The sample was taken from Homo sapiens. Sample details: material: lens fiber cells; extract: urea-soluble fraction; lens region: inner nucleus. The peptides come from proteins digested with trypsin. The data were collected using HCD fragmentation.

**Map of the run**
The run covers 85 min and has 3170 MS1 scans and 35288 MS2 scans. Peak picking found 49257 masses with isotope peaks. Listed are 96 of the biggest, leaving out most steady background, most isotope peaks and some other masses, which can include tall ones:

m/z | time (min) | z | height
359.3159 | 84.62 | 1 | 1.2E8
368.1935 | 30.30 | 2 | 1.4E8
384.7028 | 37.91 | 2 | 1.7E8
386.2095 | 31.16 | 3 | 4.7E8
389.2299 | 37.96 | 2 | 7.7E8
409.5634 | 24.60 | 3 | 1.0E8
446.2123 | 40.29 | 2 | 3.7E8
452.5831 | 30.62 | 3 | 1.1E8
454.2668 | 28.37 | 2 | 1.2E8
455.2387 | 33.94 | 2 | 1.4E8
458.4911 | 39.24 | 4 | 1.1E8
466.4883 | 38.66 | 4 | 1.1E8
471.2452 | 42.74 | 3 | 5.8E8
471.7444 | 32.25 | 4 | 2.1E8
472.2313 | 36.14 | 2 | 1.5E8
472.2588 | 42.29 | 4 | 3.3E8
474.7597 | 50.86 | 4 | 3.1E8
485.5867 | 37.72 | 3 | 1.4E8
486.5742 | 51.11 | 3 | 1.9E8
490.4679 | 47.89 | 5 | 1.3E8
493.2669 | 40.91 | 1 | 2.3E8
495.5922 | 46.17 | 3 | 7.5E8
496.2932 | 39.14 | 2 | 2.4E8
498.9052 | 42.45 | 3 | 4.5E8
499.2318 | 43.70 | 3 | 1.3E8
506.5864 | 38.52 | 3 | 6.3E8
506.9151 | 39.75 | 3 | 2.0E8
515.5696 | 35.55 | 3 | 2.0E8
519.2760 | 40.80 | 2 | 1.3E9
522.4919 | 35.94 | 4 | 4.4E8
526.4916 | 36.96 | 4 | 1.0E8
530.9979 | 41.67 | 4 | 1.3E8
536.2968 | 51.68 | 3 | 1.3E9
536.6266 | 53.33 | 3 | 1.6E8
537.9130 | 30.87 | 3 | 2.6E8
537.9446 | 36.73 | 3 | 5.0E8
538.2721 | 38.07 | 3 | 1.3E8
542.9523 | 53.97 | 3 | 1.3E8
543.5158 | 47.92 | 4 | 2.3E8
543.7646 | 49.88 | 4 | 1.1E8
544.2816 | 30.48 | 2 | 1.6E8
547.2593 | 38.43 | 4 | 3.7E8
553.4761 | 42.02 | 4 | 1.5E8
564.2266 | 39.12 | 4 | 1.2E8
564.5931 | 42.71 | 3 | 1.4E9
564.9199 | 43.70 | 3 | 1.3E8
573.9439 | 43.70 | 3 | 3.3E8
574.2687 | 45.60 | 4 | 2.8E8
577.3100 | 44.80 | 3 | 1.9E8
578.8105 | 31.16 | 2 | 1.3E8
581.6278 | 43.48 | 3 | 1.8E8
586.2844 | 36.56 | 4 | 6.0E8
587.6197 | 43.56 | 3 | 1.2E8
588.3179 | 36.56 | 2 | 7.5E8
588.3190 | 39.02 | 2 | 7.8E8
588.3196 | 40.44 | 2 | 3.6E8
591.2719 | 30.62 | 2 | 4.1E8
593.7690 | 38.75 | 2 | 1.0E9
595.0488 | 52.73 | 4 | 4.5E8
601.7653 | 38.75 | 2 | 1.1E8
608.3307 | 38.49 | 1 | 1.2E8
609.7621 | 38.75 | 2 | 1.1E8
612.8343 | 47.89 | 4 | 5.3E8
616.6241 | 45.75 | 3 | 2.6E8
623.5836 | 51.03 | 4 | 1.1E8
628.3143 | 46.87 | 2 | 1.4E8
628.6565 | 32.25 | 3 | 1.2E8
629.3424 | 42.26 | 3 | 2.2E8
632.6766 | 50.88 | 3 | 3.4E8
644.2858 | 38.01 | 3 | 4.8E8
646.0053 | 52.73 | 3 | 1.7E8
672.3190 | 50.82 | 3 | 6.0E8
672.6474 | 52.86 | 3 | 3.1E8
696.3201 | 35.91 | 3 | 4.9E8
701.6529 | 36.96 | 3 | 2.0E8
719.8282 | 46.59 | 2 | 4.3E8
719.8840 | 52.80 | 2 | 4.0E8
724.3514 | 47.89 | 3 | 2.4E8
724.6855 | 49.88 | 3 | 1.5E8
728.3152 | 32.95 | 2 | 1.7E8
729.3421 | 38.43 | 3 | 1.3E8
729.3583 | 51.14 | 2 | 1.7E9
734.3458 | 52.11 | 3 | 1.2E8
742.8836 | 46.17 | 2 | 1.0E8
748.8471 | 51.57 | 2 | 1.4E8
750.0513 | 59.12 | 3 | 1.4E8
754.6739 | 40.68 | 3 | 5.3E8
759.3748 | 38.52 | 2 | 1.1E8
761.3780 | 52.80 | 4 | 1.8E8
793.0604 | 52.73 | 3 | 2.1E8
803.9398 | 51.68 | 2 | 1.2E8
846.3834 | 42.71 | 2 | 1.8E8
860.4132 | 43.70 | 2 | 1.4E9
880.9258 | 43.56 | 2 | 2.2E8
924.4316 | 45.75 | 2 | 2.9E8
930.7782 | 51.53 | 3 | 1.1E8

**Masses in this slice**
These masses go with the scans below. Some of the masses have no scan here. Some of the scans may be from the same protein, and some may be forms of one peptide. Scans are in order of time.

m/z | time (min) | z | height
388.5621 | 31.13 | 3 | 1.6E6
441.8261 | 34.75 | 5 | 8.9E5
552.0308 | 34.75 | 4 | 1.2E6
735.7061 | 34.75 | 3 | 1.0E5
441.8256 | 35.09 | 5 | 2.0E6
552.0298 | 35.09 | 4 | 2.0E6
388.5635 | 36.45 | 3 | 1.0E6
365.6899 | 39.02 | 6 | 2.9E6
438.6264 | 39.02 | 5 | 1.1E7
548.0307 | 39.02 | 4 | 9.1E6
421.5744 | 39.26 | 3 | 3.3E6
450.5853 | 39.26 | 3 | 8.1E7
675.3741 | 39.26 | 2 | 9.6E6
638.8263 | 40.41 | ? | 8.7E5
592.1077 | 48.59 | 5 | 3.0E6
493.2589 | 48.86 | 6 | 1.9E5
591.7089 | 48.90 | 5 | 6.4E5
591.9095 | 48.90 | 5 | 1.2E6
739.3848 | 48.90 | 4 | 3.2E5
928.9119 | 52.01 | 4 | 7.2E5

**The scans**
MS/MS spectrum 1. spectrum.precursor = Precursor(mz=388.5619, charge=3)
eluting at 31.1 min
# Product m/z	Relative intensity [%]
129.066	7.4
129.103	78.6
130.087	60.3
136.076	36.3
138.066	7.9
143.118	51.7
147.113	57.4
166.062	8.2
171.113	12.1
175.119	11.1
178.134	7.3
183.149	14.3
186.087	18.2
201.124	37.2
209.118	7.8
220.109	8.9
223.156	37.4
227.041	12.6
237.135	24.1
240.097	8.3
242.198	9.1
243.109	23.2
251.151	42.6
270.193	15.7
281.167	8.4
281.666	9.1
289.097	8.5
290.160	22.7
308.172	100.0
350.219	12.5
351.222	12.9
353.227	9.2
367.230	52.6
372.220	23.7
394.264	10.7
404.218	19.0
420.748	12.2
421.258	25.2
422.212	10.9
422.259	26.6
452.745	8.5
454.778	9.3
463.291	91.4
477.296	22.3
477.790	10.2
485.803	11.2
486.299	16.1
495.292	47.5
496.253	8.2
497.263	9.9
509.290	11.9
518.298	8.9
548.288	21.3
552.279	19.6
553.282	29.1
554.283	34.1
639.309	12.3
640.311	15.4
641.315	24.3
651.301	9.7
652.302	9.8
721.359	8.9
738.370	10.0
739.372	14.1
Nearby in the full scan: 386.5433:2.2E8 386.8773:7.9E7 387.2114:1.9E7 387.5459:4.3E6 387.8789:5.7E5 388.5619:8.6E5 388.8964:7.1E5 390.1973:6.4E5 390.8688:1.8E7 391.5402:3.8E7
Peptide: RLM[Oxidation]SFRPIK [0.95]
From: Beta-crystallin B1 (CRYBB1, P53674)
Peak labels: {"129.103": "y1-H2O", "130.087": "y1-NH3", "147.113": "y1", "209.118": "b3 2+", "242.198": "a2", "270.193": "b2", "353.227": "b3-CH4SO", "367.230": "p-CH4SO 3+", "404.218": "b6 2+", "452.745": "b7 2+", "509.290": "b8 2+"}

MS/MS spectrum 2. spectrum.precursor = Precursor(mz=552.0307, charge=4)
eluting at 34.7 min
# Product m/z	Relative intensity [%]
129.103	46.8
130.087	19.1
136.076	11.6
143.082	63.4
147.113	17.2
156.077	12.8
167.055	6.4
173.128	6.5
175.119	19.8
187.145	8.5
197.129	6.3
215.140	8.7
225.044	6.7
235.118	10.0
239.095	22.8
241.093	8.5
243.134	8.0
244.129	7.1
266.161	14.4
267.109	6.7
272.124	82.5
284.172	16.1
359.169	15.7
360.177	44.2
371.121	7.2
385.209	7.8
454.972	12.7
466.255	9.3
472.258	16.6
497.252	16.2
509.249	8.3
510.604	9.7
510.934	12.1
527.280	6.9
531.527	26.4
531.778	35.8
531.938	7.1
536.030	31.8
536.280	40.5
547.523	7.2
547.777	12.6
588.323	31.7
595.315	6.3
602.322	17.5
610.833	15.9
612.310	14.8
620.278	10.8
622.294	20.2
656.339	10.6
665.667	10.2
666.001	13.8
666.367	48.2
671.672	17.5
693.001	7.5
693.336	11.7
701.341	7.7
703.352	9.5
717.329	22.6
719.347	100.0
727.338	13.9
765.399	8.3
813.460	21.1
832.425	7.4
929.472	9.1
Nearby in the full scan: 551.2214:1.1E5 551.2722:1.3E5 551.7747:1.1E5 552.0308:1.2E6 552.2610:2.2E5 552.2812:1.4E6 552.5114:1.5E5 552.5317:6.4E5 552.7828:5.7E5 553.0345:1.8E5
Peptide: SDRLMSFRPIKM[Oxidation]DAQEHK [0.99]
From: Beta-crystallin B1 (CRYBB1, P53674)
Peak labels: {"129.103": "y1-H2O", "130.087": "y1-NH3", "147.113": "y1", "266.161": "y2-H2O", "284.172": "y2", "359.169": "b3", "472.258": "b4", "497.252": "b8 2+", "531.938": "b13 3+", "536.030": "p-CH4SO 4+", "536.280": "p-CH4SO 4+ isotope", "547.523": "p-H2O 4+", "547.777": "p-NH3 4+", "602.322": "b10 2+", "612.310": "y5", "666.367": "b11 2+", "727.338": "y6"}

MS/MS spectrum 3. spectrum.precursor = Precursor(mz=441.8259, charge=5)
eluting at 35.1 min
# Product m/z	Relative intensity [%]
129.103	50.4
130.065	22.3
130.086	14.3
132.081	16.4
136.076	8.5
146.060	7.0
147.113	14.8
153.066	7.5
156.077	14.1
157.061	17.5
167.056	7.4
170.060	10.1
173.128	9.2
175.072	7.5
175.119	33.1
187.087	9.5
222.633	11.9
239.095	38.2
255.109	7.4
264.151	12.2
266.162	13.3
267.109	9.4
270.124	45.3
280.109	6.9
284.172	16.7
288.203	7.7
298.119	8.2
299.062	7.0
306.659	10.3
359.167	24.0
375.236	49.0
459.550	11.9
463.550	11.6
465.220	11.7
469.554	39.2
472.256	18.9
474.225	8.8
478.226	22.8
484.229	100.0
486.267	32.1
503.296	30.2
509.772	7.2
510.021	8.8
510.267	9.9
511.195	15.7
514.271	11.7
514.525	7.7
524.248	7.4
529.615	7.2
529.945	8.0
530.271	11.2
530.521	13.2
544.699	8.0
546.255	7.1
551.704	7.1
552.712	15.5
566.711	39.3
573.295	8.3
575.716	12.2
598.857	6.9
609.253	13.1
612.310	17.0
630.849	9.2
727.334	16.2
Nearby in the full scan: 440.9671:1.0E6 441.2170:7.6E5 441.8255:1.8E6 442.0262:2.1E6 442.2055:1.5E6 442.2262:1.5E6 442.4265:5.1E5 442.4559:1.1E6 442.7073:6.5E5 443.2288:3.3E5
Peptide: SDRLMSFRPIKM[Oxidation]DAQEHK [0.50]; or SDRLM[Oxidation]SFRPIKMDAQEHK [0.40]
The site of the modification is ambiguous.
From: Beta-crystallin B1 (CRYBB1, P53674)
Peak labels for the leading candidate: {"129.103": "y1-H2O", "130.086": "y1-NH3", "147.113": "y1", "175.072": "a2", "266.162": "y2-H2O", "284.172": "y2", "306.659": "y5 2+", "359.167": "b3", "472.256": "b4", "524.248": "y4-NH3", "612.310": "y5", "727.334": "y6"}

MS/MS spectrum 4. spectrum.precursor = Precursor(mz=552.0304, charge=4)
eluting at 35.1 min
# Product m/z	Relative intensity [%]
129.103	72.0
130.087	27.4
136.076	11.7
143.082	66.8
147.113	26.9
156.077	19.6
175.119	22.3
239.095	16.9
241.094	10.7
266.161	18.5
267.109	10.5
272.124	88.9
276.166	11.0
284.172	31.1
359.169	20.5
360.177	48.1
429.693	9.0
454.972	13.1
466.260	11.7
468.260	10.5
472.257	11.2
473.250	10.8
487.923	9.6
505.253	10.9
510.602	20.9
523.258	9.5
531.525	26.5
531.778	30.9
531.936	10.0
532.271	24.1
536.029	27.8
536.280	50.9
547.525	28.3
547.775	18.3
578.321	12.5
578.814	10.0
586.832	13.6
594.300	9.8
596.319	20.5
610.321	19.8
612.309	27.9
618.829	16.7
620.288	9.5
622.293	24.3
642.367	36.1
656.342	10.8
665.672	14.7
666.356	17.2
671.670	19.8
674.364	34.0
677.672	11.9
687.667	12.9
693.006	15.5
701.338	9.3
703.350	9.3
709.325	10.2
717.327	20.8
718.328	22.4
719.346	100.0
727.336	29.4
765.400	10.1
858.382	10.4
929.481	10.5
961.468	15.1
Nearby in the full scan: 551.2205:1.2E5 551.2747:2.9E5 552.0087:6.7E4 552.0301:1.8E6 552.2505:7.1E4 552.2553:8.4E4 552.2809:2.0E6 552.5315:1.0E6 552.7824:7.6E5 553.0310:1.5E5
Same precursor as scan 2 and at about the same time. A modification may sit on another residue here, which would move the fragments between the two sites. Shared peaks include scan 2's b3, b4, b13 3+, y1, y2, y5 and y6.
Peptide: SDRLM[Oxidation]SFRPIKMDAQEHK [0.99]
From: Beta-crystallin B1 (CRYBB1, P53674)
Peak labels: {"129.103": "y1-H2O", "130.087": "y1-NH3", "147.113": "y1", "266.161": "y2-H2O", "284.172": "y2", "359.169": "b3", "429.693": "y7 2+", "472.257": "b4", "505.253": "b8 2+", "523.258": "y4-H2O", "531.936": "b13 3+", "536.029": "p-CH4SO 4+", "536.280": "p-CH4SO 4+ isotope", "547.525": "p-H2O 4+", "547.775": "p-NH3 4+", "594.300": "y5-H2O", "610.321": "b10 2+", "612.309": "y5", "656.342": "internal PIKMDA", "674.364": "b11 2+", "709.325": "y6-H2O", "727.336": "y6", "858.382": "y7", "961.468": "b16 2+"}

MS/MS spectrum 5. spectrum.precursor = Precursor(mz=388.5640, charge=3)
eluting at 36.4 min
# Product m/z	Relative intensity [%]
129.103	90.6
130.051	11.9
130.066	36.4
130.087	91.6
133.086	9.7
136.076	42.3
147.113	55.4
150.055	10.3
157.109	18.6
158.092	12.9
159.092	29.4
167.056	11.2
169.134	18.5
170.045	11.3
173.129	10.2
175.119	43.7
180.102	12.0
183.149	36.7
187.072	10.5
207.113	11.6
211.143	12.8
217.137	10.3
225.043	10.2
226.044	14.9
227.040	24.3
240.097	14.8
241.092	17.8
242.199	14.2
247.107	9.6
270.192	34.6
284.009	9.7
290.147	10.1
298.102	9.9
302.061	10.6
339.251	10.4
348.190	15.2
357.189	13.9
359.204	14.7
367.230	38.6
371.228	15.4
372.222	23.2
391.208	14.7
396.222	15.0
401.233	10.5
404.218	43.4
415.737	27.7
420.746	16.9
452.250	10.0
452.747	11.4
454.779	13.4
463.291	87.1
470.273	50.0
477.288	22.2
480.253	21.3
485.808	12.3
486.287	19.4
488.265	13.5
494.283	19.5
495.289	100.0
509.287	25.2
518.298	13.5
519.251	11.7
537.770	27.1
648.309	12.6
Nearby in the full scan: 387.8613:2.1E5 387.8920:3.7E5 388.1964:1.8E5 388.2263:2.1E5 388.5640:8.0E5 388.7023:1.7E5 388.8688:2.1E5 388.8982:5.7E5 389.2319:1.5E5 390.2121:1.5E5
The same precursor as scan 1, but 5 min later. A modification may sit on another residue here, which would move the fragments between the two sites. The peaks in common include that scan's b2, b7 2+, b8 2+ and y1.
Peptide: RLMSFRP[Oxidation]IK [0.80]; or RLM[Oxidation]SFRPIK [0.15]
The site of the modification is ambiguous.
From: Beta-crystallin B1 (CRYBB1, P53674)
Peak labels for the leading candidate: {"129.103": "y1-H2O", "130.087": "y1-NH3", "147.113": "y1", "242.199": "a2", "270.192": "b2", "391.208": "internal SFR", "396.222": "b6 2+", "401.233": "b3", "452.747": "b7 2+", "488.265": "b4", "495.289": "y8-H2O 2+", "509.287": "b8 2+"}

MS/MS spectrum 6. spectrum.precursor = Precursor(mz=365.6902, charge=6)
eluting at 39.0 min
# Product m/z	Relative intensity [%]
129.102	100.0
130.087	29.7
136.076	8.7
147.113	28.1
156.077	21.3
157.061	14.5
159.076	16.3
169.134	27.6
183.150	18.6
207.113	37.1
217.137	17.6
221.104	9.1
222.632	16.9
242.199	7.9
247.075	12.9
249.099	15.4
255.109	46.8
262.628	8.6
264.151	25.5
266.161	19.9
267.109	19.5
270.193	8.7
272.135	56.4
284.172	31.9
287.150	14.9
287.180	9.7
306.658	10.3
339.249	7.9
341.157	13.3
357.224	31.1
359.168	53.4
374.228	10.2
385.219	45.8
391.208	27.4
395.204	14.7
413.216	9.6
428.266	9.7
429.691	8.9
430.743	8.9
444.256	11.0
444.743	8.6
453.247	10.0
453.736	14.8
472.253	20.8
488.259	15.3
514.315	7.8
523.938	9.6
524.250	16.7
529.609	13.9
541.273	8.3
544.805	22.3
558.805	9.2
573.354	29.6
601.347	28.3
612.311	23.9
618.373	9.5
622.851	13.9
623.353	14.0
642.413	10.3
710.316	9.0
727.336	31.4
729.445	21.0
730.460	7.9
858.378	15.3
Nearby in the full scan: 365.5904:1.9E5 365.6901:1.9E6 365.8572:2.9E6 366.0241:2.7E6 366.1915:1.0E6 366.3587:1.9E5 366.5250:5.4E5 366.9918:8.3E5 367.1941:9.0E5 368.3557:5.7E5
Relative to scan 4, this peptide measures about 15.99 Da lighter. The peaks in common include that scan's b3, b4, y1, y2, y5, y6, y7 and y7 2+.
Peptide: SDRLMSFRPIKMDAQEHK [0.99]
From: Beta-crystallin B1 (CRYBB1, P53674)
Peak labels: {"129.102": "y1-H2O", "130.087": "y1-NH3", "147.113": "y1", "207.113": "y3 2+", "262.628": "y4-NH3 2+", "266.161": "y2-H2O", "284.172": "y2", "306.658": "y5 2+", "341.157": "b3-H2O", "359.168": "b3", "385.219": "internal DRL", "391.208": "internal SFR", "395.204": "y3-H2O", "413.216": "y3", "429.691": "y7 2+", "444.256": "a4", "472.253": "b4", "488.259": "b12 3+", "514.315": "internal FRPI", "524.250": "y4-NH3", "529.609": "y13 3+", "541.273": "y4", "612.311": "y5", "710.316": "y6-NH3", "727.336": "y6", "858.378": "y7"}

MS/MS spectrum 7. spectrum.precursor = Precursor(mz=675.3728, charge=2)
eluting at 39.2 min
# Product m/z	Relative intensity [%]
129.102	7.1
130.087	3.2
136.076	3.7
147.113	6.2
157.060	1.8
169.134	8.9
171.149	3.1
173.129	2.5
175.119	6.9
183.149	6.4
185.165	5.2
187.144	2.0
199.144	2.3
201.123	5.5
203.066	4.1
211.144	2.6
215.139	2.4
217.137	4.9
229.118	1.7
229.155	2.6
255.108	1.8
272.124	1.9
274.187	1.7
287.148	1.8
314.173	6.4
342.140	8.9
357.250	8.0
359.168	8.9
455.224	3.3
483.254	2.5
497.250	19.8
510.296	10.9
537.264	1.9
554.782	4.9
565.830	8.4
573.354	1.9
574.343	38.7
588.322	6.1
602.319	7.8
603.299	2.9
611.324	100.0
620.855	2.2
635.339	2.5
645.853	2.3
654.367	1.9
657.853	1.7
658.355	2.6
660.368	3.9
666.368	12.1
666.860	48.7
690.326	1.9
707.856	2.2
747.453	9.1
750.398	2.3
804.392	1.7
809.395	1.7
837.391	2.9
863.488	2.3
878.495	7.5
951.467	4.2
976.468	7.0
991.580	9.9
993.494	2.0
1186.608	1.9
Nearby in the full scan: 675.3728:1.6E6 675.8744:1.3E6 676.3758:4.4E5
Compared with scan 1, this peptide measures about 186.07 Da heavier. Shared peaks include that scan's y1. Moved by the same mass, divided by the ion's charge: scan 1's b6 2+ to 497.250 (b8 2+ here), b8 2+ to 602.319 (b10 2+ here).
Peptide: SDRLMSFRPIK [0.99]
From: Beta-crystallin B1 (CRYBB1, P53674)
Peak labels: {"129.102": "y1-H2O", "130.087": "y1-NH3", "147.113": "y1", "183.149": "internal PI-CO", "203.066": "b2", "211.144": "internal PI", "342.140": "b3-NH3", "357.250": "y3", "359.168": "b3", "455.224": "b4-NH3", "497.250": "b8 2+", "537.264": "b9-NH3 2+", "565.830": "y9-NH3 2+", "574.343": "y9 2+", "602.319": "b10 2+", "666.368": "p-H2O 2+", "666.860": "p-NH3 2+", "690.326": "b6", "747.453": "y6", "809.395": "a7", "837.391": "b7", "878.495": "y7", "976.468": "b8-NH3", "991.580": "y8", "993.494": "b8", "1186.608": "b10-NH3"}

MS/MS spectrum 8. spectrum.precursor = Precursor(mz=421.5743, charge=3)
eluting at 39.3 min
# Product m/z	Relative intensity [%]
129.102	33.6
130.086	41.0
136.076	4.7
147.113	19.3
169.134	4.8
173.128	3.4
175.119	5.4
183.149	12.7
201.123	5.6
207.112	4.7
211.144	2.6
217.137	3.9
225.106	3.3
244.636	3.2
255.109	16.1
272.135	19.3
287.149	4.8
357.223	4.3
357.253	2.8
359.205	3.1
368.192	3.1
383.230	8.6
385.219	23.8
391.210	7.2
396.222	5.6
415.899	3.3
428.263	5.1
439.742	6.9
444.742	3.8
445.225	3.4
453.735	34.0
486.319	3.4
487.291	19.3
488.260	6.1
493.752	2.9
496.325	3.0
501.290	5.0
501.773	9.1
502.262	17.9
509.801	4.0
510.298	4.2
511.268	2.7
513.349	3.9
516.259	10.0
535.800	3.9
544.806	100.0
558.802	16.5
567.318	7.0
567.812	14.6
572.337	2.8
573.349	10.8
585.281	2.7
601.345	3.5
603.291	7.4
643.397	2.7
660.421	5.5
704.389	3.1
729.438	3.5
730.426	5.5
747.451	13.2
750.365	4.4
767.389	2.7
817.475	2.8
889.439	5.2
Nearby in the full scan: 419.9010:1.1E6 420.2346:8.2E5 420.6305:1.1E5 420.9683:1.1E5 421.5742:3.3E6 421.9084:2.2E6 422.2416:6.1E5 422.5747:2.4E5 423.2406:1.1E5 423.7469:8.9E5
Against scan 7, the neutral mass is about 87.03 Da lighter. The two peak together, so the shorter may have broken off the longer in the ion source. Recurring here: that scan's y1, y3 and y6. Shifted by that mass, divided by the ion's charge: scan 7's b3 to 272.135 (b2 here), b6 to 603.291 (b5 here), b7 to 750.365 (b6 here), b8 2+ to 453.735 (b7 2+ here), b10 2+ to 558.802 (b9 2+ here).
Peptide: DRLMSFRPIK [0.99]
From: Beta-crystallin B1 (CRYBB1, P53674)
Peak labels: {"129.102": "y1-H2O", "130.086": "y1-NH3", "147.113": "y1", "183.149": "internal PI-CO", "211.144": "internal PI", "255.109": "b2-NH3", "272.135": "b2", "357.223": "a3", "357.253": "y3", "368.192": "b3-NH3", "383.230": "y9 3+", "385.219": "b3", "391.210": "internal SFR", "415.899": "p-NH3 3+", "445.225": "b7-NH3 2+", "453.735": "b7 2+", "487.291": "y8-H2O 2+", "488.260": "internal SFRP", "493.752": "b8-NH3 2+", "496.325": "y4-NH3", "502.262": "b8 2+", "513.349": "y4", "516.259": "b4", "558.802": "b9 2+", "585.281": "b5-H2O", "603.291": "b5", "643.397": "y5-NH3", "660.421": "y5", "729.438": "y6-H2O", "730.426": "y6-NH3", "747.451": "y6", "750.365": "b6", "889.439": "b7-NH3"}

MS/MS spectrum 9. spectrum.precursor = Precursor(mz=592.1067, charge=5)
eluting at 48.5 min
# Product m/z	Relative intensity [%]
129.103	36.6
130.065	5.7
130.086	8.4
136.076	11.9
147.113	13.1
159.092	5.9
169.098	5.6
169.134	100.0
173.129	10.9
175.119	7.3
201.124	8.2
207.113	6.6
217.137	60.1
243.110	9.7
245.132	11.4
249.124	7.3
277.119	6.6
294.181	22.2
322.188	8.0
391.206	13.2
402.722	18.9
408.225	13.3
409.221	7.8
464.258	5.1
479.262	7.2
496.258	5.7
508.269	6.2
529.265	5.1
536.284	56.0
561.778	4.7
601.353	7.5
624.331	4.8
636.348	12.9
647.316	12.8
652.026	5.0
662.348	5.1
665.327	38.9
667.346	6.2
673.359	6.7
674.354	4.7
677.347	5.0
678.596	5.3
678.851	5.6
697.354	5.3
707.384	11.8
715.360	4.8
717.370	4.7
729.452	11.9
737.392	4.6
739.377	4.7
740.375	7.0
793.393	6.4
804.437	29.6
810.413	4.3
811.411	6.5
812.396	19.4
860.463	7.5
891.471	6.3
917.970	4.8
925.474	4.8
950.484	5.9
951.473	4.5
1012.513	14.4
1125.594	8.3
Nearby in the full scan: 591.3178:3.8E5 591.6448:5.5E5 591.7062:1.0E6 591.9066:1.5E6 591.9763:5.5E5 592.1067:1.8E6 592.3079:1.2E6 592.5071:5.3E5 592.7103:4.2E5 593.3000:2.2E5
Peptide: LMSFRPIKM[Oxidation]DAQ[Deamidated]EHKISLFEGANFK via the M+2 peak [0.60]; or LMSFRPIKM[Oxidation]DAQEHKISLFEGANFK via the M+3 peak [0.25]; or another sequence or form [0.15]
The extra dalton could be deamidation or an isotope peak.
From: Beta-crystallin B1 (CRYBB1, P53674)
Peak labels for the leading candidate: {"129.103": "y1-H2O", "130.086": "y1-NH3", "147.113": "y1", "217.137": "a2", "243.110": "internal GAN", "245.132": "b2", "294.181": "y2", "408.225": "y3", "464.258": "y12 3+", "479.262": "y4", "536.284": "y5", "647.316": "y6-H2O", "665.327": "y6", "677.347": "b17 3+", "715.360": "b6-NH3", "739.377": "p 4+", "812.396": "y7", "925.474": "y8", "1012.513": "y9", "1125.594": "y10"}

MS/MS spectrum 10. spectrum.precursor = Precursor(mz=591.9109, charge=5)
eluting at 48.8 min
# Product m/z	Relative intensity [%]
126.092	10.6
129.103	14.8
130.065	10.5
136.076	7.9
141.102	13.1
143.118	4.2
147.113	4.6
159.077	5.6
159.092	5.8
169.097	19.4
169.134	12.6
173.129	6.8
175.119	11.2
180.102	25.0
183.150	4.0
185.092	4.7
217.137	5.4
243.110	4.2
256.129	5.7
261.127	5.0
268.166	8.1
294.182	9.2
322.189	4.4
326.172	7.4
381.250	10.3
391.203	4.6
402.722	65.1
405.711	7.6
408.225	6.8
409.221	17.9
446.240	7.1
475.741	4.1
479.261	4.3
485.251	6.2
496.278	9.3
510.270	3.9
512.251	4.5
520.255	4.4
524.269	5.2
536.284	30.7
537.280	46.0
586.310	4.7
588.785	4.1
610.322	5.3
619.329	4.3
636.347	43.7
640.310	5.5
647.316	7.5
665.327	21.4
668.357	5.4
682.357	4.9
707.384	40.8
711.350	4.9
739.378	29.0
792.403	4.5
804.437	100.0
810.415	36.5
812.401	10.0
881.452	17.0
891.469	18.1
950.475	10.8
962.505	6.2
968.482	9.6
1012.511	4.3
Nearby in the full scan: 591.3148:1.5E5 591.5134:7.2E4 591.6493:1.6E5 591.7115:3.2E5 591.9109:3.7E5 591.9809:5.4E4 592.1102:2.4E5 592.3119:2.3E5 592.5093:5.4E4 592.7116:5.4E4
Peptide: LM[Oxidation]SFRPIKMDAQEHKISLFEGANFK via the M+2 peak [0.70]; or LMSFRPIKMDAQEH[Oxidation]KISLFEGANFK via the M+2 peak [0.10]; or LMSFRPIKM[Oxidation]DAQEHKISLFEGANFK via the M+2 peak [0.05]; or another sequence or form [0.15]
The site of the modification is ambiguous.
From: Beta-crystallin B1 (CRYBB1, P53674)
Peak labels for the leading candidate: {"129.103": "y1-H2O", "147.113": "y1", "261.127": "b2", "294.182": "y2", "326.172": "b5 2+", "408.225": "y3", "479.261": "y4", "536.284": "y5", "647.316": "y6-H2O", "665.327": "y6", "812.401": "y7", "962.505": "b16-H2O 2+", "1012.511": "y9"}

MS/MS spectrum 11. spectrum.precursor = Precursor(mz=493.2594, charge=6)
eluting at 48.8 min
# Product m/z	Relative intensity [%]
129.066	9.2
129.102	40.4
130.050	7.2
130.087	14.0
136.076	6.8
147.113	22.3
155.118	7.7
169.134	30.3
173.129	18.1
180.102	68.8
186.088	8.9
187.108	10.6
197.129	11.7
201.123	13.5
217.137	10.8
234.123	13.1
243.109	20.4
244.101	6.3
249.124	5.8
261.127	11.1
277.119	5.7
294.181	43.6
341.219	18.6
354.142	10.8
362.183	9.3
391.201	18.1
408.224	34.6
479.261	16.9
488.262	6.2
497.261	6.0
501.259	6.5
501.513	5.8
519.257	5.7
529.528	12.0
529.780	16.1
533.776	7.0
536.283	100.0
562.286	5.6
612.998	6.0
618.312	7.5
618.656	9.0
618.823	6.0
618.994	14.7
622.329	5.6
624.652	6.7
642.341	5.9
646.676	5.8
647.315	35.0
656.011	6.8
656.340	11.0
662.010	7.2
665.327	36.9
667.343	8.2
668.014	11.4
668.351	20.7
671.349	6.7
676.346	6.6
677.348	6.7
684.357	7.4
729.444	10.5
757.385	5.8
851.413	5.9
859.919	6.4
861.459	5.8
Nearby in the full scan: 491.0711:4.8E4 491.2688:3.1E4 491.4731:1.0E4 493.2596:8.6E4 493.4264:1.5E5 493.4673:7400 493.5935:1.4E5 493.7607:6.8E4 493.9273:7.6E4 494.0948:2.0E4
Peptide: LM[Oxidation]SFRPIKMDAQEHKISLFEGANFK via the M+1 peak [0.85]; or another sequence or form [0.15]
From: Beta-crystallin B1 (CRYBB1, P53674)
Peak labels: {"129.102": "y1-H2O", "130.087": "y1-NH3", "147.113": "y1", "197.129": "b2-CH4SO", "243.109": "internal GAN", "261.127": "b2", "294.181": "y2", "391.201": "y3-NH3", "408.224": "y3", "479.261": "y4", "488.262": "internal SFRP", "519.257": "y5-NH3", "536.283": "y5", "618.312": "b10 2+", "647.315": "y6-H2O", "656.340": "internal PIKMDA", "665.327": "y6", "861.459": "b7"}

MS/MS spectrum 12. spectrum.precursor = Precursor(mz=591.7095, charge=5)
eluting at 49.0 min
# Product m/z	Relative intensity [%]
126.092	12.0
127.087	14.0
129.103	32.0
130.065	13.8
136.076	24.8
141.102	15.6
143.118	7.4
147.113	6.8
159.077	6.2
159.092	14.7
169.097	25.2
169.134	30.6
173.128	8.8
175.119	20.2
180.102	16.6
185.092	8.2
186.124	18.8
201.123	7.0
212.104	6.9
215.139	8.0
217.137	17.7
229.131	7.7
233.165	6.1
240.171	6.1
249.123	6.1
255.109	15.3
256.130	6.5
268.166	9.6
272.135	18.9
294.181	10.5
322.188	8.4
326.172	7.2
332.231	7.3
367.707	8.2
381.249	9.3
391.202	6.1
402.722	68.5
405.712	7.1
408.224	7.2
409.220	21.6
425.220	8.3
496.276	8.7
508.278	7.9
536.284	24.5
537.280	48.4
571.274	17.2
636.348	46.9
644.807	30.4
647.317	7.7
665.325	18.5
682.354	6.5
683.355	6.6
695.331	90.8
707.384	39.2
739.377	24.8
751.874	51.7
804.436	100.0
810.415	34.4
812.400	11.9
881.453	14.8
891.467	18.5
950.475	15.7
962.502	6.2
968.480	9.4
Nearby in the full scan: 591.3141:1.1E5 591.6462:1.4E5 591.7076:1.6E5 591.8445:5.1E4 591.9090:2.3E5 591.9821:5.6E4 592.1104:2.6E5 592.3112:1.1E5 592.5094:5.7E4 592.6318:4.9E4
Peptide: LMSFRPIKM[Oxidation]DAQEHKISLFEGANFK via the M+1 peak [0.45]; or LM[Oxidation]SFRPIKMDAQEHKISLFEGANFK via the M+1 peak [0.30]; or LMSFRPIKMDAQEH[Oxidation]KISLFEGANFK via the M+1 peak [0.05]; or another sequence or form [0.20]
The site of the modification is ambiguous.
From: Beta-crystallin B1 (CRYBB1, P53674)
Peak labels for the leading candidate: {"129.103": "y1-H2O", "147.113": "y1", "217.137": "a2", "294.181": "y2", "391.202": "y3-NH3", "408.224": "y3", "536.284": "y5", "647.317": "y6-H2O", "665.325": "y6", "812.400": "y7", "962.502": "b16-H2O 2+"}

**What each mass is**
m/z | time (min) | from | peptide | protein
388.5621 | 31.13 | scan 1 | RLM[Oxidation]SFRPIK | CRYBB1
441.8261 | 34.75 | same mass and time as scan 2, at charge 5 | SDRLMSFRPIKM[Oxidation]DAQEHK | CRYBB1
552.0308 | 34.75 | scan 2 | SDRLMSFRPIKM[Oxidation]DAQEHK | CRYBB1
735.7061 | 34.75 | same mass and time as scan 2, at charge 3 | SDRLMSFRPIKM[Oxidation]DAQEHK | CRYBB1
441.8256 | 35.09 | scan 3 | SDRLMSFRPIKM[Oxidation]DAQEHK (site uncertain) | CRYBB1
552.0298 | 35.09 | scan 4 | SDRLM[Oxidation]SFRPIKMDAQEHK | CRYBB1
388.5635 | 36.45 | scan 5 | RLMSFRP[Oxidation]IK (site uncertain) | CRYBB1
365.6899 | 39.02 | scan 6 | SDRLMSFRPIKMDAQEHK | CRYBB1
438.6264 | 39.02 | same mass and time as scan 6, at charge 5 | SDRLMSFRPIKMDAQEHK | CRYBB1
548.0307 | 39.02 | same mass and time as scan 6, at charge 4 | SDRLMSFRPIKMDAQEHK | CRYBB1
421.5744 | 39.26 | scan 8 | DRLMSFRPIK | CRYBB1
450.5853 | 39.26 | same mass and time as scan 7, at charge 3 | SDRLMSFRPIK | CRYBB1
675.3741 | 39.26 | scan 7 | SDRLMSFRPIK | CRYBB1
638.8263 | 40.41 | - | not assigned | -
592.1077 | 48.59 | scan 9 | LMSFRPIKM[Oxidation]DAQ[Deamidated]EHKISLFEGANFK via the M+2 peak (uncertain) | CRYBB1
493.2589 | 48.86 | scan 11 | LM[Oxidation]SFRPIKMDAQEHKISLFEGANFK via the M+1 peak | CRYBB1
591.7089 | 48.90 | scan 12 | LMSFRPIKM[Oxidation]DAQEHKISLFEGANFK via the M+1 peak (site uncertain) | CRYBB1
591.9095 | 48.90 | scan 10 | LM[Oxidation]SFRPIKMDAQEHKISLFEGANFK via the M+2 peak (site uncertain) | CRYBB1
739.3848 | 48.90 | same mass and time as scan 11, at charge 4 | LM[Oxidation]SFRPIKMDAQEHKISLFEGANFK via the M+1 peak | CRYBB1
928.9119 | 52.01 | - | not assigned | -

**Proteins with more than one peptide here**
- Scans 1, 2, 3, 4, 5, 6, 7, 8, 9, 10, 11 and 12: 5 peptides of Beta-crystallin B1 (CRYBB1, P53674). These scans cover residues 133-160 of its 252 residues.